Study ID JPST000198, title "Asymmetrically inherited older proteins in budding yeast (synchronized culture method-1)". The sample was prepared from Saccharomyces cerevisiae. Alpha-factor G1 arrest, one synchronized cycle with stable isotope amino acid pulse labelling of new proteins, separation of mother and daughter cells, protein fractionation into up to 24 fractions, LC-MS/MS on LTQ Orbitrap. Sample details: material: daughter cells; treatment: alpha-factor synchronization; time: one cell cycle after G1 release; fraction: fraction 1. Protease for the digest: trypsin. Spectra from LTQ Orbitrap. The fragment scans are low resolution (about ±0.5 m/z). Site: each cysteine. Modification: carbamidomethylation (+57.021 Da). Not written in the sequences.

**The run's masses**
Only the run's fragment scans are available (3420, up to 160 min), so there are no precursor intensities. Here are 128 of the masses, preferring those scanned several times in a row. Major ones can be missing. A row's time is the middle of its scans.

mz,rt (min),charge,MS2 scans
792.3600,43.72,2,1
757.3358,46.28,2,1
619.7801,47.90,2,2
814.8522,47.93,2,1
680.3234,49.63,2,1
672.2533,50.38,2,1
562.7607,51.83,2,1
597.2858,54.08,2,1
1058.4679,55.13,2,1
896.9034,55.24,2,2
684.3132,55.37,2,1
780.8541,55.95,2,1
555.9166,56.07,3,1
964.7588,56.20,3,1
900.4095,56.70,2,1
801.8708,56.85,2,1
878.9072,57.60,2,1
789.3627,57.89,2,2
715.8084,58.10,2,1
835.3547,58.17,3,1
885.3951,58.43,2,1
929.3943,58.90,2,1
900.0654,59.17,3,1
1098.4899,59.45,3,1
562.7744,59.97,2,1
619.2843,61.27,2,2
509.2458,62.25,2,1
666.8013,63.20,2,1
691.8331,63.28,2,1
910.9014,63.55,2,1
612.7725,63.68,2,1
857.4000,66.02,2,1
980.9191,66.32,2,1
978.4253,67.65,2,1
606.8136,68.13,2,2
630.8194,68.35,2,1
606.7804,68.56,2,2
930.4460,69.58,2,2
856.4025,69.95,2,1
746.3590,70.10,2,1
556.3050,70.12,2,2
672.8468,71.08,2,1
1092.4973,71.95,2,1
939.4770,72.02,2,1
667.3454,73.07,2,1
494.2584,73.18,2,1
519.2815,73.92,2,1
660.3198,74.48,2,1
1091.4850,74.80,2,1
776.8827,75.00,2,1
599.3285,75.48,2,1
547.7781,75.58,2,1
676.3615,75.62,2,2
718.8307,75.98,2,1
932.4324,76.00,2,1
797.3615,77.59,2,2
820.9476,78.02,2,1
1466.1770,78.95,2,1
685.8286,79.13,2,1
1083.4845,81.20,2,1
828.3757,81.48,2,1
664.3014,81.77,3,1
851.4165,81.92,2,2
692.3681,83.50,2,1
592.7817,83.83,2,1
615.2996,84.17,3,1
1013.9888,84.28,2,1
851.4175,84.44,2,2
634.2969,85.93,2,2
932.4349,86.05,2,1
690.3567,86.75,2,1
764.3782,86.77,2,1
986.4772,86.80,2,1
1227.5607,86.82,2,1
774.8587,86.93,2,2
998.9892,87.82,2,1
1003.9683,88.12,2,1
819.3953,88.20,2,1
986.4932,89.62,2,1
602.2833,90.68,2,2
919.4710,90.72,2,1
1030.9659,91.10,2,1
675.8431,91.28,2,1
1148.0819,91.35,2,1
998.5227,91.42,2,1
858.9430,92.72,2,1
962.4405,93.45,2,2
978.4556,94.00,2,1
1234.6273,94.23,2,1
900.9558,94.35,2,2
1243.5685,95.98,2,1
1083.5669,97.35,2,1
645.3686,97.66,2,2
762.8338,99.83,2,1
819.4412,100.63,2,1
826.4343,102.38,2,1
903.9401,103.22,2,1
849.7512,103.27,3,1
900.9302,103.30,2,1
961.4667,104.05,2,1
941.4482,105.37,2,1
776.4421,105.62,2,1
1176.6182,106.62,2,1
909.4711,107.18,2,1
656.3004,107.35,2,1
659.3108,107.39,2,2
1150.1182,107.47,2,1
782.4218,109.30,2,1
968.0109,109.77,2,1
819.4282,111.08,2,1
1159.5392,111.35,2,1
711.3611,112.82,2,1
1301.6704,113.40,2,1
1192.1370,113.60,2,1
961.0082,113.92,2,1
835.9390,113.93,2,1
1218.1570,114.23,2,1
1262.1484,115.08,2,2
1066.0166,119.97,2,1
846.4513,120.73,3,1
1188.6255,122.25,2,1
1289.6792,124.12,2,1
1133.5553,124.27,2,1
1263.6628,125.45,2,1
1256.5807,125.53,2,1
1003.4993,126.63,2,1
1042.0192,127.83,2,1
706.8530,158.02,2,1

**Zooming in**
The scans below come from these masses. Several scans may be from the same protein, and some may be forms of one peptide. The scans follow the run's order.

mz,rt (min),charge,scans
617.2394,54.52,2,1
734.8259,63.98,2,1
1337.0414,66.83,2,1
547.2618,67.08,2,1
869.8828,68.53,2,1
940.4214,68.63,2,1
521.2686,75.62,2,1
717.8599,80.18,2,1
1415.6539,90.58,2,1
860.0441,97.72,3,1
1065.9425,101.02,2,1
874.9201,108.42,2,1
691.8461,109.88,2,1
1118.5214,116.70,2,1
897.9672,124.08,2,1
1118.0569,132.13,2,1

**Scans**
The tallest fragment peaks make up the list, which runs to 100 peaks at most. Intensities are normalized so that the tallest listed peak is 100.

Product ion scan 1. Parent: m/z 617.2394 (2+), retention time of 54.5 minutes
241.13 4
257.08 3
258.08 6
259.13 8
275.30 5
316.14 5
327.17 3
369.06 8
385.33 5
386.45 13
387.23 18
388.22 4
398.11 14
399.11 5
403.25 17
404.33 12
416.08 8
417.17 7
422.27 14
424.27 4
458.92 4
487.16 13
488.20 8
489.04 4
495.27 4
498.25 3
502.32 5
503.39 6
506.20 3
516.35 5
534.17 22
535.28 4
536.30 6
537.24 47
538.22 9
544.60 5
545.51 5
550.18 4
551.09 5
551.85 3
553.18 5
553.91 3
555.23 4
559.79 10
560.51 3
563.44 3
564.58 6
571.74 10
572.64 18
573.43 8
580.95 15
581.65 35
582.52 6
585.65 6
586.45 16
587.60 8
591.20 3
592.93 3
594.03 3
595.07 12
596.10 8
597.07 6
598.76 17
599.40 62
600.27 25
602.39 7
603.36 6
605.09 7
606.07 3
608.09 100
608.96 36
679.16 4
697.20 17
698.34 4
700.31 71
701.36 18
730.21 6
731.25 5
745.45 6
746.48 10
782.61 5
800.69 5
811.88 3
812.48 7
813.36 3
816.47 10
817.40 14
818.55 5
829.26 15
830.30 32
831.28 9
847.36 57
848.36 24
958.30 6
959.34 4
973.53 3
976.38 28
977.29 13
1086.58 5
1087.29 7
Peak annotations: 422.27 -> y3 +CDK, 537.24 -> y4 +D, 700.31 -> y5 +Y, 847.36 -> y6 +F, 976.38 -> y7 +E, 581.65 -> y9^2+ +GE, 258.08 -> b3 +AGE, 387.23 -> b4 +E, 534.17 -> b5 +F, 697.20 -> b6 +Y, 812.48 -> b7 +D, 830.30 -> y6-17, 608.09 -> prec-18^2+, 388.22 -> b4 13C, 535.28 -> b5 13C, 538.22 -> y4 13C, 698.34 -> b6 13C, 701.36 -> y5 13C, 813.36 -> b7 13C, 831.28 -> y6-17 13C, 848.36 -> y6 13C, 977.29 -> y7 13C
Best candidate: AGEEFYDCDK - 0.99

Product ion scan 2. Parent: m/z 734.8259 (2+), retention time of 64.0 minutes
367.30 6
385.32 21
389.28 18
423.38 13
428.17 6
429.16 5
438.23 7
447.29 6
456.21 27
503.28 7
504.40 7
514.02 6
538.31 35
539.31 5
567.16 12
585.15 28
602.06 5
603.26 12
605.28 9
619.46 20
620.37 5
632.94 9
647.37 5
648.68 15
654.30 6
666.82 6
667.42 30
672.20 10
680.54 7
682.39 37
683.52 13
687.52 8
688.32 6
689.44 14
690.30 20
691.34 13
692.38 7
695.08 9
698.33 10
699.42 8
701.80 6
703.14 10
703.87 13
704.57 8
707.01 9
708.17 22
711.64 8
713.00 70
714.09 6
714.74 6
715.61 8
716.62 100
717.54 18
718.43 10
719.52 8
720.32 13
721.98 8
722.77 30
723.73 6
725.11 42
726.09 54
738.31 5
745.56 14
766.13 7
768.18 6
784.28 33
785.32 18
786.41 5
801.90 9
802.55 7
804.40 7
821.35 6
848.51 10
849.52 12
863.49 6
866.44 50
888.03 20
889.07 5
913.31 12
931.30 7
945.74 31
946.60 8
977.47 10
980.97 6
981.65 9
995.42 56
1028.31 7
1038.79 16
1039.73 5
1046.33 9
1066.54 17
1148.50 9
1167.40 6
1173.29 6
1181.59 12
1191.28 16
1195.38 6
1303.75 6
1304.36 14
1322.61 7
Peak annotations: 423.38 -> y3 +YLK, 538.31 -> y4 +D, 667.42 -> y5 +E, 738.31 -> y6 +A, 866.44 -> y7 +Q, 995.42 -> y8 +E, 1066.54 -> y9 +A, 1181.59 -> y10 +D, 603.26 -> b6, 931.30 -> b9 +QAE, 1046.33 -> b10 +D, 977.47 -> y8-18, 456.21 -> b5-18, 585.15 -> b6-18, 784.28 -> b8-18, 913.31 -> b9-18, 1028.31 -> b10-18, 726.09 -> prec-18^2+, 539.31 -> y4 13C
Best candidate: EGTDAEQAEDYLK - 0.99

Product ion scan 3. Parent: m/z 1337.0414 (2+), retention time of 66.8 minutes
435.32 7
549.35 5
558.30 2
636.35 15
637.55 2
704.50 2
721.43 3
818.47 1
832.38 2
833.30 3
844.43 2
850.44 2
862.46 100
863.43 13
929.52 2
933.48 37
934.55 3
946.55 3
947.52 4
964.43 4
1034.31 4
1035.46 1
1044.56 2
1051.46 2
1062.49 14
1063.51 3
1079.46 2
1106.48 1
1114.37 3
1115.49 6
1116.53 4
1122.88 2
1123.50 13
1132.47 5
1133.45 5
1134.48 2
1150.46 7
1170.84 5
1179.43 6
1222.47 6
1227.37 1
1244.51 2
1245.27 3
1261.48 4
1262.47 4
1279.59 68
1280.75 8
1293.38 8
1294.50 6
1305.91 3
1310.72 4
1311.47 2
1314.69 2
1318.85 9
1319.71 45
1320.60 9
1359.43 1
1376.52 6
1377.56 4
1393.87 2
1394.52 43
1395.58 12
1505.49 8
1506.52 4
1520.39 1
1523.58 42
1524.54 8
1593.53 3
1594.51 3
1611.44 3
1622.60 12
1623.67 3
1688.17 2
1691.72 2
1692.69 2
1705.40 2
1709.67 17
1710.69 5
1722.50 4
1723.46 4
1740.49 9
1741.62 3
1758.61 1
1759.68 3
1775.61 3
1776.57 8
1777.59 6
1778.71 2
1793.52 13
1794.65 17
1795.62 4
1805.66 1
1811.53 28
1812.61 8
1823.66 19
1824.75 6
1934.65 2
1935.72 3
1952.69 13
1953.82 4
Peak annotations: 435.32 -> y3 +PYR, 549.35 -> y4 +N, 636.35 -> y5 +S, 862.46 -> y7 +PE, 933.48 -> y8 +A, 1062.49 -> y9 +E, 1222.47 -> y10 +C, 1394.52 -> y12 +DG, 1523.58 -> y13 +E, 1622.60 -> y14 +V, 1709.67 -> y15 +S, 1823.66 -> y16 +N, 1952.69 -> y17 +E, 1115.49 -> y19^2+ +NY, 1179.43 -> y20^2+ +Q, 721.43 -> b5, 964.43 -> b7 +EN, 1150.46 -> b9 +SV, 1611.44 -> b13, 1740.49 -> b14 +E, 1811.53 -> b15 +A, 844.43 -> y7-18, 1044.56 -> y9-18, 1505.49 -> y13-18, 1691.72 -> y15-18, 1934.65 -> y17-18, 1935.72 -> y17-17, 832.38 -> b6-18, 833.30 -> b6-17, 947.52 -> b7-17, 1034.31 -> b8-17, 1132.47 -> b9-18, 1593.53 -> b13-18, 1722.50 -> b14-18, 1793.52 -> b15-18, 1794.65 -> b15-17, 1279.59 -> y11 or b10, 863.43 -> y7 13C, 934.55 -> y8 13C, 1035.46 -> b8-17 13C, 1063.51 -> y9 13C, 1395.58 -> y12 13C, 1524.54 -> y13 13C, 1623.67 -> y14 13C, 1710.69 -> y15 13C, 1741.62 -> b14 13C, 1795.62 -> b15-17 13C, 1812.61 -> b15 13C, 1824.75 -> y16 13C, 1953.82 -> y17 13C
Best candidate: WEQNYENSVEDGCEAPESNPYR - 0.99

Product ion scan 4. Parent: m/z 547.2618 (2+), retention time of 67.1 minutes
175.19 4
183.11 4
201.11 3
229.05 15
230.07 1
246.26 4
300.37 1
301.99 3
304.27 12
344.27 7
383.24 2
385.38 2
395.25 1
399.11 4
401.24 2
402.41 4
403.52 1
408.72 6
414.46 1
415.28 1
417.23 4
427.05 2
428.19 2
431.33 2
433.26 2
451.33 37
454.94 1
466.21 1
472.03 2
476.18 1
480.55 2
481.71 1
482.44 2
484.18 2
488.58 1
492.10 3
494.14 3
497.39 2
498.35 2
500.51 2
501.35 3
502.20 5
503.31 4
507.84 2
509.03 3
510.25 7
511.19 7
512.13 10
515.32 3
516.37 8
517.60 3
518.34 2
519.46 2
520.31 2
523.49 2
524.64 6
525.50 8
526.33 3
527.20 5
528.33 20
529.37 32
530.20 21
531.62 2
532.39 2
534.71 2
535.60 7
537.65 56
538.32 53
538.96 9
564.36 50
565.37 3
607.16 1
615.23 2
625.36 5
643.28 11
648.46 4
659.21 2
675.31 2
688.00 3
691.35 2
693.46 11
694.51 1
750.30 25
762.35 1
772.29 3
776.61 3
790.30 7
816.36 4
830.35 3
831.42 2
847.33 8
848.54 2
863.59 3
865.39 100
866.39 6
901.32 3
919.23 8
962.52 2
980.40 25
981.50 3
Peak annotations: 175.19 -> y1 +R, 304.27 -> y2 +E, 451.33 -> y3 +F, 564.36 -> y4 +L, 693.46 -> y5 +E, 750.30 -> y6 +G, 865.39 -> y7 +D, 980.40 -> y8 +D, 229.05 -> b2 +ID, 344.27 -> b3 +D, 643.28 -> b6 +GEL, 790.30 -> b7 +F, 847.33 -> y7-18, 512.13 -> b5-18, 625.36 -> b6-18, 772.29 -> b7-18, 901.32 -> b8-18, 201.11 -> a2, 538.32 -> prec-18^2+, 565.37 -> y4 13C, 694.51 -> y5 13C, 866.39 -> y7 13C, 981.50 -> y8 13C
Best candidate: IDDGELFER - 0.99

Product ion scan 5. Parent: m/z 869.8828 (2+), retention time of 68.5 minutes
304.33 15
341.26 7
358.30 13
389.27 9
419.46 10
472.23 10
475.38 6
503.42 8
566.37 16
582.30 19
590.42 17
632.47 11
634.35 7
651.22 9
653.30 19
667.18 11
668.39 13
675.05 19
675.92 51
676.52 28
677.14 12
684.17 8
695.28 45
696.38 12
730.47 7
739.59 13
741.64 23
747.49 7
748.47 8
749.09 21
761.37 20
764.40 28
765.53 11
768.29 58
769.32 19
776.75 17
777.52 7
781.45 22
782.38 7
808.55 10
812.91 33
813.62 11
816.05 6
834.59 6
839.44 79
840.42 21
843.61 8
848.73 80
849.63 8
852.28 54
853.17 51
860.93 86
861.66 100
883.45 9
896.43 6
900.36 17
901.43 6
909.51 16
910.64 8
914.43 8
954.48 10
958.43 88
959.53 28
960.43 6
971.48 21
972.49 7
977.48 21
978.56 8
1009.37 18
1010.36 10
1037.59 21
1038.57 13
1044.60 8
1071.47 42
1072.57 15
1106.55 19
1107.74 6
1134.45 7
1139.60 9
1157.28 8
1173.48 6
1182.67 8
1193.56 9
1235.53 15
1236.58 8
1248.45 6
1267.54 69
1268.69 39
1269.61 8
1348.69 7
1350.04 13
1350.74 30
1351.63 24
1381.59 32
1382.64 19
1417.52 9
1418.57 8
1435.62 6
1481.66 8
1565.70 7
Peak annotations: 304.33 -> y2 +ER, 419.46 -> y3 +D, 566.37 -> y4 +F, 695.28 -> y5 +E, 808.55 -> y6 +I, 909.51 -> y7 +T, 1037.59 -> y8 +Q, 1350.74 -> y11 +PTD, 675.92 -> y11^2+, 1481.66 -> y12 +M, 741.64 -> y12^2+, 389.27 -> b3 +QEM, 1044.60 -> b9, 1173.48 -> b10 +E, 1435.62 -> b12 +FD, 1134.45 -> y9-18, 684.17 -> b6-18, 914.43 -> b8-17, 1417.52 -> b12-18, 860.93 -> prec-18^2+, 696.38 -> y5 13C, 910.64 -> y7 13C, 1038.57 -> y8 13C, 1351.63 -> y11 13C, 1418.57 -> b12-18 13C
Best candidate: QEMPTDQTIEFDER - 0.99

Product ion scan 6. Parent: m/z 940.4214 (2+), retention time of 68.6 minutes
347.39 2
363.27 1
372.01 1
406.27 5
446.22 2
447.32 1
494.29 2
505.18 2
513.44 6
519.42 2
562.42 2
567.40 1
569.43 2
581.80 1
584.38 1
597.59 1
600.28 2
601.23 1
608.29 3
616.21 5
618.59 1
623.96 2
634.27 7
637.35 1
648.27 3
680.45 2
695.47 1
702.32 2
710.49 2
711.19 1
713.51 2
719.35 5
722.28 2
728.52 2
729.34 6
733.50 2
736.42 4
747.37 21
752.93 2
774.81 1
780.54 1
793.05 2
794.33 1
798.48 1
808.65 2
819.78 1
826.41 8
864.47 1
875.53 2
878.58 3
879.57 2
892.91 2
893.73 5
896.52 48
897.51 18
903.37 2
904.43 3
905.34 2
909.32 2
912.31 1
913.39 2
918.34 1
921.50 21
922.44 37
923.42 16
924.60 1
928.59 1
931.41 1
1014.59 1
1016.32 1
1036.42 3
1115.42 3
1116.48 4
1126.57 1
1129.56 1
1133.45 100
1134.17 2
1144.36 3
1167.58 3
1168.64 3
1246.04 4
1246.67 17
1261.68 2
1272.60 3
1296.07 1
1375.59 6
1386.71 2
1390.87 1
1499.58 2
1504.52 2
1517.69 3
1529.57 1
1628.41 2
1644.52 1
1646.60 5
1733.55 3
Peak annotations: 608.29 -> y5, 736.42 -> y6 +Q, 921.50 -> y8 +GQ, 1036.42 -> y9 +D, 1133.45 -> y10 +P, 1246.67 -> y11 +L, 1375.59 -> y12 +E, 634.27 -> b5, 747.37 -> b6 +L, 1144.36 -> b10, 1272.60 -> b11 +Q, 1517.69 -> b13 +NM, 1646.60 -> b14 +E, 904.43 -> y8-17, 1115.42 -> y10-18, 616.21 -> b5-18, 729.34 -> b6-18, 1499.58 -> b13-18
Best candidate: EVFEELPDGQQNMESK - 0.99

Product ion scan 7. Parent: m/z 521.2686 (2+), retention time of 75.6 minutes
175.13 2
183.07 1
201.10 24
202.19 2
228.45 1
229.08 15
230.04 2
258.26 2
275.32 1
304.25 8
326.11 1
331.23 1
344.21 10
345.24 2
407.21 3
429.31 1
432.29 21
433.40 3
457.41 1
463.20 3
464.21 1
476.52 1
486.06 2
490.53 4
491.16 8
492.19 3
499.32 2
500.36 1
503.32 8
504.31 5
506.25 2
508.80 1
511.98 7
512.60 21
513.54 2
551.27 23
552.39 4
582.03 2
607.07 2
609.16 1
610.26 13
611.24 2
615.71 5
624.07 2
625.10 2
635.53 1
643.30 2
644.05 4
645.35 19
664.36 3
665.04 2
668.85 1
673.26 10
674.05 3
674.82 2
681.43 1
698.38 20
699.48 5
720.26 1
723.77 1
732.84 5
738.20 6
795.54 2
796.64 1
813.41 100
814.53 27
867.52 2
Peak annotations: 551.27 -> y4, 698.38 -> y5 +F, 813.41 -> y6 +D, 407.21 -> y6^2+, 229.08 -> b2 +DI, 344.21 -> b3 +D, 491.16 -> b4 +F, 795.54 -> y6-18, 201.10 -> a2, 463.20 -> a4, 492.19 -> b4 13C, 552.39 -> y4 13C, 699.48 -> y5 13C, 796.64 -> y6-18 13C, 814.53 -> y6 13C
Best candidate: DIDFLQER[+6.0201] - 0.99

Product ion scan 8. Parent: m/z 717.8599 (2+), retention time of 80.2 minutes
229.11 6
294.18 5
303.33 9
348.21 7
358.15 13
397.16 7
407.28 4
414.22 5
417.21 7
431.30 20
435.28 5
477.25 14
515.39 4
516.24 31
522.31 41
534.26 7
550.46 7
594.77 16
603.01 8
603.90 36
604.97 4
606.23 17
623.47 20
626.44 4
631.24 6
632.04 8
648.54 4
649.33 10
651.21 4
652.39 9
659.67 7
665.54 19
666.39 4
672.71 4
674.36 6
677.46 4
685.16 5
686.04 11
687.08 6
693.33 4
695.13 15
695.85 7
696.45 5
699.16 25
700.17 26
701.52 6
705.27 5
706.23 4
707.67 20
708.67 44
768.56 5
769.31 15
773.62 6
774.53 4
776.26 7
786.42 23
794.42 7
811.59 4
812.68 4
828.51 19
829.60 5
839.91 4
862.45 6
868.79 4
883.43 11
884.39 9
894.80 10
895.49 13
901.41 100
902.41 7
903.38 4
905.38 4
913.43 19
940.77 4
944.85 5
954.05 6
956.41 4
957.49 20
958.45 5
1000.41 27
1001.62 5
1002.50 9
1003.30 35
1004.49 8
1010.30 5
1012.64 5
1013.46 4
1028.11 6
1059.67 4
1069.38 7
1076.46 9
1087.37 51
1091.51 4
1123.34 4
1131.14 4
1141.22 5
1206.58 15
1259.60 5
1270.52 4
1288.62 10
Peak annotations: 431.30 -> y3 +RKK, 649.33 -> y5 +SM, 1206.58 -> y10, 603.90 -> y10^2+, 229.11 -> b2 +DL, 358.15 -> b3 +E, 786.42 -> b7, 1288.62 -> b11, 414.22 -> y3-17, 1270.52 -> b11-18, 708.67 -> prec-18^2+
Best candidate: DLEEALDSMRKK - 0.60

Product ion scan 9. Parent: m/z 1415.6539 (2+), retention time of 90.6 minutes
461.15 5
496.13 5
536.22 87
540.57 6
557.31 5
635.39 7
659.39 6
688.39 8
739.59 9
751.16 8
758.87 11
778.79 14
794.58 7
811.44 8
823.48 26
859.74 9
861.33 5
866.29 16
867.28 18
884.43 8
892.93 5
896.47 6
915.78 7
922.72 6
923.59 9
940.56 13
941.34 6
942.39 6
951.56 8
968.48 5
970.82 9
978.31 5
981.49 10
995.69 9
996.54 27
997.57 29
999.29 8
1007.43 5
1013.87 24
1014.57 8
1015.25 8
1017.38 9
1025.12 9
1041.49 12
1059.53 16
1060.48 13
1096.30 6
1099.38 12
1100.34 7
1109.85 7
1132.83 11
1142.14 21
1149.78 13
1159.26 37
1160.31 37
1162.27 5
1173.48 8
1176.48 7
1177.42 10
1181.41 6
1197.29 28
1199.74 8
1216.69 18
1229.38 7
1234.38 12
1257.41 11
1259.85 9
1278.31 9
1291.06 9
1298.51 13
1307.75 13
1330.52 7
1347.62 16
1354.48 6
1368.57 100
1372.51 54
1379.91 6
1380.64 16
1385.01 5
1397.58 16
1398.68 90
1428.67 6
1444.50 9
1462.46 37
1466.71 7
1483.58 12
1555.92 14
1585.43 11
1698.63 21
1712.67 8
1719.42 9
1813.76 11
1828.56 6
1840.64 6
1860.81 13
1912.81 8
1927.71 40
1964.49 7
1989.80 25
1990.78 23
Peak annotations: 536.22 -> y4, 635.39 -> y5 +V, 823.48 -> y7 +ST, 1041.49 -> y9 +AF, 1368.57 -> y12 +PDD, 1483.58 -> y13 +D, 1698.63 -> y15 +NT, 1813.76 -> y16 +D, 1927.71 -> y17 +N, 1142.14 -> y20^2+ +QNL, 1298.51 -> y23^2+ +TLV, 1017.38 -> b9, 1347.62 -> b12 +DNT, 1462.46 -> b13 +D, 1860.81 -> b17, 1466.71 -> y13-17, 659.39 -> b6-17, 999.29 -> b9-18, 1229.38 -> b11-17, 1330.52 -> b12-17, 1444.50 -> b13-18, 1989.80 -> b18-18
Best candidate: FSTLVQNLNDNTDPDDAFSTVPYEK - 0.99

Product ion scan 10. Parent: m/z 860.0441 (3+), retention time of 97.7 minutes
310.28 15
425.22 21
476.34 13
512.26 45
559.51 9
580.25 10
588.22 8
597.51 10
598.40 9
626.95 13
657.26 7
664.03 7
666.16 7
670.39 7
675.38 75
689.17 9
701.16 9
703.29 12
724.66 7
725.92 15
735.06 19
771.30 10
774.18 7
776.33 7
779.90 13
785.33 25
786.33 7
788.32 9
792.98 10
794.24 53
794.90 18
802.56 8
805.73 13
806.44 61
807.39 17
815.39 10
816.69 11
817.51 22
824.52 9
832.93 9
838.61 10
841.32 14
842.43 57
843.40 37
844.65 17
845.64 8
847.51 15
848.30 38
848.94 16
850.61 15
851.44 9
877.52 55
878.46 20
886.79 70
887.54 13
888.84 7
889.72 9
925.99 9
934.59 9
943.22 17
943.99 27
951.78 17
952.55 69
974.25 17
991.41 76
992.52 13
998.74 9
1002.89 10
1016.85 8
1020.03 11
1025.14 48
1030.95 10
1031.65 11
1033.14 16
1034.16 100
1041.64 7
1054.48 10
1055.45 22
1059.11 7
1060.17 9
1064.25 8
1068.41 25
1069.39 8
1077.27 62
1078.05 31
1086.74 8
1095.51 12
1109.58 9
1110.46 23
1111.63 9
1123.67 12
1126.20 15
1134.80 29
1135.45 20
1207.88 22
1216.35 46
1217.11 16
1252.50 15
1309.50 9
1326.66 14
Peak annotations: 1110.46 -> y9, 1326.66 -> y11 +SE, 664.03 -> y11^2+, 842.43 -> y14^2+ +DLE, 1064.25 -> y19^2+, 1252.50 -> b12, 626.95 -> b12^2+, 670.39 -> b13^2+ +S, 735.06 -> b14^2+ +E, 848.30 -> b16^2+ +LN, 1030.95 -> b19^2+ +AMY, 1111.63 -> y9 13C
Best candidate: DK[+6.0201]DSAADADDLESELNAMYSDYK[+6.0201] - 0.99

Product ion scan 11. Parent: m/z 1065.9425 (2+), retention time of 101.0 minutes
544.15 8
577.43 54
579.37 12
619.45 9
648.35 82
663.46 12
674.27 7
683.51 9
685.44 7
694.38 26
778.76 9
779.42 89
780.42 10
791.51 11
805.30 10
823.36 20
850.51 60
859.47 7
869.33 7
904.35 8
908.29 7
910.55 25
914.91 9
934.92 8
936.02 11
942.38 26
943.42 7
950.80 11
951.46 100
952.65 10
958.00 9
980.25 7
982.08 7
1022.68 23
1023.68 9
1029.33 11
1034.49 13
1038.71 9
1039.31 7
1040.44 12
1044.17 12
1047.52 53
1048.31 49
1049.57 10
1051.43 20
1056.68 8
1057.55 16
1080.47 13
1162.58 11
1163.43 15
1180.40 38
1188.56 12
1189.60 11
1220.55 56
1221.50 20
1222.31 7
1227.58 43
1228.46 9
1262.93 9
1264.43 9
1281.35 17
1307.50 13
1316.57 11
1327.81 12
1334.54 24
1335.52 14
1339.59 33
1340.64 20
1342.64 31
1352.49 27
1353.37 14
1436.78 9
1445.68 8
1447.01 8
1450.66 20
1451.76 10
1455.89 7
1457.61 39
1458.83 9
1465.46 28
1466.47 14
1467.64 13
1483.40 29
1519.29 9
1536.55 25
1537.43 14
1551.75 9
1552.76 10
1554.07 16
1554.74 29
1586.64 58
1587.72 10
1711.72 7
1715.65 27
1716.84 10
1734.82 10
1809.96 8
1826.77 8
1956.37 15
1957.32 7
Peak annotations: 577.43 -> y4, 648.35 -> y5 +A, 779.42 -> y6 +M, 850.51 -> y7 +A, 951.46 -> y8 +T, 1080.47 -> y9 +E, 1227.58 -> y10 +F, 1342.64 -> y11 +D, 1457.61 -> y12 +D, 1586.64 -> y13 +E, 1715.65 -> y14 +E, 914.91 -> y15^2+ +L, 980.25 -> y16^2+ +M, 674.27 -> b6, 904.35 -> b8 +DD, 1051.43 -> b9 +F, 1180.40 -> b10 +E, 1281.35 -> b11 +T, 1352.49 -> b12 +A, 1483.40 -> b13 +M, 1554.74 -> b14 +A, 1034.49 -> b9-17, 1162.58 -> b10-18, 1163.43 -> b10-17, 1264.43 -> b11-17, 1334.54 -> b12-18, 1465.46 -> b13-18, 1536.55 -> b14-18, 780.42 -> y6 13C, 952.65 -> y8 13C, 1228.46 -> y10 13C, 1353.37 -> b12 13C, 1466.47 -> b13-18 13C, 1537.43 -> b14-18 13C, 1587.72 -> y13 13C, 1716.84 -> y14 13C
Best candidate: GNMLEEDDFETAMACLER - 0.99

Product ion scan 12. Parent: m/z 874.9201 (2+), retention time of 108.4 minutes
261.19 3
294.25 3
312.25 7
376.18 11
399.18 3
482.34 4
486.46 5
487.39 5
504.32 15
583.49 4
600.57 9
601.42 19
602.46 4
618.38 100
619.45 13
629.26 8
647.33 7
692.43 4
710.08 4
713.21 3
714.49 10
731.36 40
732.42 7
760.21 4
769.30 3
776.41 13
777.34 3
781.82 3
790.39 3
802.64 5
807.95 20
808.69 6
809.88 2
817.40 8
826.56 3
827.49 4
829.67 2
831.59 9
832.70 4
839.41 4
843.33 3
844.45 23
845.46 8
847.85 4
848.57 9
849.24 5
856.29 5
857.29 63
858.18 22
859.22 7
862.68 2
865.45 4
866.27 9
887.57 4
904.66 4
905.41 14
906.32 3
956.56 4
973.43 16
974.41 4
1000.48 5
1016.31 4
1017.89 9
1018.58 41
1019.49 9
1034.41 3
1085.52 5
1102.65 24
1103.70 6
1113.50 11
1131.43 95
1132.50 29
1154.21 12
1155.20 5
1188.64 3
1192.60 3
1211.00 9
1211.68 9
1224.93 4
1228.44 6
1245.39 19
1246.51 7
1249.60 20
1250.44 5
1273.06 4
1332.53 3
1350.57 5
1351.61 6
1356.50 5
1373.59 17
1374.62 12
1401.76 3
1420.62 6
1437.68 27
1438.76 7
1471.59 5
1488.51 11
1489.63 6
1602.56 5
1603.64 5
Peak annotations: 261.19 -> y2 +NK, 376.18 -> y3 +D, 504.32 -> y4 +Q, 618.38 -> y5 +N, 731.36 -> y6 +L, 844.45 -> y7 +L, 973.43 -> y8 +E, 1102.65 -> y9 +E, 1249.60 -> y10 +F, 1350.57 -> y11 +T, 1437.68 -> y12 +S, 312.25 -> b3 +DPV, 399.18 -> b4 +S, 647.33 -> b6 +TF, 776.41 -> b7 +E, 905.41 -> b8 +E, 1018.58 -> b9 +L, 1131.43 -> b10 +L, 1245.39 -> b11 +N, 1373.59 -> b12 +Q, 1488.51 -> b13 +D, 826.56 -> y7-18, 827.49 -> y7-17, 956.56 -> y8-17, 1085.52 -> y9-17, 1420.62 -> y12-17, 294.25 -> b3-18, 482.34 -> b5-18, 629.26 -> b6-18, 1000.48 -> b9-18, 1113.50 -> b10-18, 1471.59 -> b13-17, 619.45 -> y5 13C, 732.42 -> y6 13C, 777.34 -> b7 13C, 845.46 -> y7 13C, 906.32 -> b8 13C, 974.41 -> y8 13C, 1019.49 -> b9 13C, 1103.70 -> y9 13C, 1132.50 -> b10 13C, 1246.51 -> b11 13C, 1250.44 -> y10 13C, 1374.62 -> b12 13C, 1438.76 -> y12 13C, 1489.63 -> b13 13C
Best candidate: DPVSTFEELLNQDNK - 0.99

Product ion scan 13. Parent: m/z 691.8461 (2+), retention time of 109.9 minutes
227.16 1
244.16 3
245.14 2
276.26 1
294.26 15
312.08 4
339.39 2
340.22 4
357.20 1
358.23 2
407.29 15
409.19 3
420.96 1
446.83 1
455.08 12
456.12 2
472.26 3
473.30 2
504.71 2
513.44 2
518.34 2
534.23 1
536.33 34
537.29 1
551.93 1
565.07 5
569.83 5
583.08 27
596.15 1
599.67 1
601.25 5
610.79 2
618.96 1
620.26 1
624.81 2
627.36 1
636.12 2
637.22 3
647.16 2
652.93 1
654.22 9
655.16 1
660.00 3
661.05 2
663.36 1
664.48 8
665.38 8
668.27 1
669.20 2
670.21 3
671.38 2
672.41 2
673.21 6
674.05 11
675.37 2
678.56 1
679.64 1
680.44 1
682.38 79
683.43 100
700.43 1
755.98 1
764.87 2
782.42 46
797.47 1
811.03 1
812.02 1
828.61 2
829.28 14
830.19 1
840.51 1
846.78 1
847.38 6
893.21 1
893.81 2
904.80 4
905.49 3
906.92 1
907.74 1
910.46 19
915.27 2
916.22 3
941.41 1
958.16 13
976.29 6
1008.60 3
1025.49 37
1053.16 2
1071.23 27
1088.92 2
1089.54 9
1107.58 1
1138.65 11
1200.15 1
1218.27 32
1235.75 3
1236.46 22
Peak annotations: 294.26 -> y2 +FK, 407.29 -> y3 +L, 536.33 -> y4 +E, 782.42 -> y6 +VF, 910.46 -> y7 +Q, 1025.49 -> y8 +D, 1138.65 -> y9 +I, 569.83 -> y9^2+, 601.25 -> b5, 847.38 -> b7 +VF, 976.29 -> b8 +E, 1089.54 -> b9 +L, 1236.46 -> b10 +F, 665.38 -> y5-18, 1008.60 -> y8-17, 1235.75 -> y10-18, 340.22 -> b3-18, 455.08 -> b4-18, 829.28 -> b7-18, 456.12 -> b4-18 13C, 537.29 -> y4 13C, 830.19 -> b7-18 13C
Best candidate: EDIDQVFELFK - 0.99

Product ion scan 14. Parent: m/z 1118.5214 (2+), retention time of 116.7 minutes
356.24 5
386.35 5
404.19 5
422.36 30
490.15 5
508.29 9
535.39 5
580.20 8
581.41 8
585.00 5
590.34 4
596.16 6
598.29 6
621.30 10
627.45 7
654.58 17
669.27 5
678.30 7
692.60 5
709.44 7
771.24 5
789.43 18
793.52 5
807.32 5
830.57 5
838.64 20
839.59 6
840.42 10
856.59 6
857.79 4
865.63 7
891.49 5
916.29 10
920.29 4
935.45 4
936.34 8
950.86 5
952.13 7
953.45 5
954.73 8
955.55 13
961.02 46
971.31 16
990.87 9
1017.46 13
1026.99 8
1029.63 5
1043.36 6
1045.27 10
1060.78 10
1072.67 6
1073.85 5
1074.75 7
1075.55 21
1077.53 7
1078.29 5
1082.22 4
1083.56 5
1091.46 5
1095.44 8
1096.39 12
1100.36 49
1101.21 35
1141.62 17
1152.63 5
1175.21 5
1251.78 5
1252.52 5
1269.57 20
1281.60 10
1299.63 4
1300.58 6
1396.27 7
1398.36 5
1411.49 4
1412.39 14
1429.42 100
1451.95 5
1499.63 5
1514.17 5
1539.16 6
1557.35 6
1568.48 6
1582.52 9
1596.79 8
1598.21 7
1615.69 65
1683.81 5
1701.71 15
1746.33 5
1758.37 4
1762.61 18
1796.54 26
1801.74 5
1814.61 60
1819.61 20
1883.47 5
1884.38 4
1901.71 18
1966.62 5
Peak annotations: 654.58 -> y6, 840.42 -> y7 +W, 955.55 -> y8 +D, 1141.62 -> y10 +GE, 1269.57 -> y11 +Q, 1429.42 -> y12 +C, 1615.69 -> y13 +W, 1762.61 -> y14 +F, 1819.61 -> y15 +G, 961.02 -> y16^2+ +T, 1017.46 -> y17^2+ +I, 1060.78 -> y18^2+ +S, 621.30 -> b6, 807.32 -> b7 +W, 1095.44 -> b9 +CQ, 1281.60 -> b11 +GE, 1582.52 -> b13 +DW, 1252.52 -> y11-17, 1411.49 -> y12-18, 1801.74 -> y15-18, 789.43 -> b7-18, 1077.53 -> b9-18
Best candidate: DSITGFWCQGEDWLISTSK[+6.0201] - 0.99

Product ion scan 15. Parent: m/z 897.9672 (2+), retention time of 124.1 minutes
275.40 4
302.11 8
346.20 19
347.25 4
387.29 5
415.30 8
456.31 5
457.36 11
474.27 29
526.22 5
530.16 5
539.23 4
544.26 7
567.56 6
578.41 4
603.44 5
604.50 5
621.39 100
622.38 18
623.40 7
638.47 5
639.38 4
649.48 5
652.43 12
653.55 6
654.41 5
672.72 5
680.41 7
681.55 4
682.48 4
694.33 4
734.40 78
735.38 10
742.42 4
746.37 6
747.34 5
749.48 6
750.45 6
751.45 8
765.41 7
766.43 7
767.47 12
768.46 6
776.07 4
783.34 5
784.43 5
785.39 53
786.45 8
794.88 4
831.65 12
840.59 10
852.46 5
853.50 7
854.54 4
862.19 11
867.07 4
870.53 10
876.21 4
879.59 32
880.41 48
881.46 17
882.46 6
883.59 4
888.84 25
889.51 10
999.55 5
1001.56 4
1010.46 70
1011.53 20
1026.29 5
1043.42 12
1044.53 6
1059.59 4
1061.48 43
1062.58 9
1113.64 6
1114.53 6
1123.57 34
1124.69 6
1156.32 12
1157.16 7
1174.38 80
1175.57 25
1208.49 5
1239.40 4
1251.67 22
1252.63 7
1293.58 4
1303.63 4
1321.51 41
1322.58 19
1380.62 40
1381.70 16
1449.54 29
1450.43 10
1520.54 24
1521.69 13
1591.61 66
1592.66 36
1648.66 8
Peak annotations: 346.20 -> y4, 474.27 -> y5 +Q, 621.39 -> y6 +F, 734.40 -> y7 +I, 1010.46 -> y9 +LY, 1123.57 -> y10 +L, 1251.67 -> y11 +Q, 1380.62 -> y12 +E, 776.07 -> y14^2+ +GI, 840.59 -> y15^2+ +E, 302.11 -> b3 +DEG, 415.30 -> b4 +I, 544.26 -> b5 +E, 785.39 -> b7 +QL, 1061.48 -> b9 +LY, 1174.38 -> b10 +I, 1321.51 -> b11 +F, 1449.54 -> b12 +Q, 1520.54 -> b13 +A, 1591.61 -> b14 +A, 1648.66 -> b15 +G, 456.31 -> y5-18, 831.65 -> y15-18^2+, 526.22 -> b5-18, 1043.42 -> b9-18, 1156.32 -> b10-18, 1303.63 -> b11-18, 1293.58 -> a11, 880.41 -> b8-18 or y8-17, 888.84 -> prec-18^2+, 622.38 -> y6 13C, 735.38 -> y7 13C, 786.45 -> b7 13C, 1011.53 -> y9 13C, 1062.58 -> b9 13C, 1124.69 -> y10 13C, 1157.16 -> b10-18 13C, 1175.57 -> b10 13C, 1252.63 -> y11 13C, 1322.58 -> b11 13C, 1381.70 -> y12 13C, 1450.43 -> b12 13C, 1521.69 -> b13 13C, 1592.66 -> b14 13C
Best candidate: DEGIEQLLYIFQAAGK - 0.99

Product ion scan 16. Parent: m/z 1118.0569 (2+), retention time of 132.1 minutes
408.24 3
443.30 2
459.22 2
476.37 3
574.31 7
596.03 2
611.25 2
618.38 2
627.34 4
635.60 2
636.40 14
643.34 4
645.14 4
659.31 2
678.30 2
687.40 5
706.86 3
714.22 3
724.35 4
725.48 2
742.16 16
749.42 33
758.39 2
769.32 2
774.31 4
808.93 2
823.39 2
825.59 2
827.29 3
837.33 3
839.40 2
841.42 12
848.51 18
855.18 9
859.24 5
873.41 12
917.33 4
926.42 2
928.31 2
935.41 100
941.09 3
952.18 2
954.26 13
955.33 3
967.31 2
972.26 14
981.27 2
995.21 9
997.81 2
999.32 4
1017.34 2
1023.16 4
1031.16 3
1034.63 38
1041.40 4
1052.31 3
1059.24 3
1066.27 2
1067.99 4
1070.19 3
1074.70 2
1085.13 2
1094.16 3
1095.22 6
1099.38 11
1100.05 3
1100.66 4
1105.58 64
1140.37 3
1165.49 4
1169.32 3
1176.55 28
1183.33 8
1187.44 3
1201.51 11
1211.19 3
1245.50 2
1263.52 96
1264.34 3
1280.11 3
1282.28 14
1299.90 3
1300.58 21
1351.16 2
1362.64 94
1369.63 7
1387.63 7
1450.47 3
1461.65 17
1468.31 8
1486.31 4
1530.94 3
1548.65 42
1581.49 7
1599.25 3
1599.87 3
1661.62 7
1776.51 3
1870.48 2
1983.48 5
Peak annotations: 476.37 -> y4, 636.40 -> y5 +C, 749.42 -> y6 +I, 848.51 -> y7 +V, 935.41 -> y8 +S, 1034.63 -> y9 +V, 1105.58 -> y10 +A, 1176.55 -> y11 +A, 1263.52 -> y12 +S, 1362.64 -> y13 +V, 1461.65 -> y14 +V, 1548.65 -> y15 +S, 574.31 -> b5, 687.40 -> b6 +I, 774.31 -> b7 +S, 873.41 -> b8 +V, 972.26 -> b9 +V, 1201.51 -> b12 +SAA, 1300.58 -> b13 +V, 1387.63 -> b14 +S, 1599.87 -> b16 +VI, 995.21 -> y19-18^2+, 855.18 -> b8-18, 954.26 -> b9-18, 1041.40 -> b10-18, 1369.63 -> b14-18, 659.31 -> a6, 955.33 -> b9-18 13C, 1264.34 -> y12 13C
Best candidate: LDDDDISVVSAAVSVICELSK - 0.99

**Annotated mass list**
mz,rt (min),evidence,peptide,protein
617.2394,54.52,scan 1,AGEEFYDCDK,MSH6
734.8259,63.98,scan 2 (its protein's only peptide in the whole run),EGTDAEQAEDYLK,YDR239C (rests on one peptide)
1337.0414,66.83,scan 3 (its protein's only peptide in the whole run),WEQNYENSVEDGCEAPESNPYR,GEA1 (rests on one peptide)
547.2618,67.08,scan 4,IDDGELFER,DUN1
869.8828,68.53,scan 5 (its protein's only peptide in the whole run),QEMPTDQTIEFDER,SHY1 (rests on one peptide)
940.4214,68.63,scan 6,EVFEELPDGQQNMESK,SPB1
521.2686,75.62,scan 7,DIDFLQER[+6.0201],EPS1
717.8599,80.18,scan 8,DLEEALDSMRKK (uncertain),-
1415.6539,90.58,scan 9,FSTLVQNLNDNTDPDDAFSTVPYEK,LAP2
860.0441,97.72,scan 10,DK[+6.0201]DSAADADDLESELNAMYSDYK[+6.0201],SPB1
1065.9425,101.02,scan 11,GNMLEEDDFETAMACLER,APL5
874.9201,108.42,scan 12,DPVSTFEELLNQDNK,GSH1
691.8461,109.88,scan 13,EDIDQVFELFK,NMT1
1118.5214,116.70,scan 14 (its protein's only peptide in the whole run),DSITGFWCQGEDWLISTSK[+6.0201],DIP2 (rests on one peptide)
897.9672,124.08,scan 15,DEGIEQLLYIFQAAGK,GSH1
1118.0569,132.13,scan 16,LDDDDISVVSAAVSVICELSK,APL5

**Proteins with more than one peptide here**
- Scans 6 and 10: 2 peptides of 27S pre-rRNA (guanosine(2922)-2'-O)-methyltransferase (SPB1, P25582). These scans cover residues 217-232 and 452-474 of its 841 residues.
- Scans 11 and 16: 2 peptides of AP-3 complex subunit delta (APL5, Q08951). These scans cover residues 207-227 and 301-318 of its 932 residues.
- Scans 12 and 15: 2 peptides of Glutamate--cysteine ligase (GSH1, P32477). These scans cover residues 24-39 and 417-431 of its 678 residues.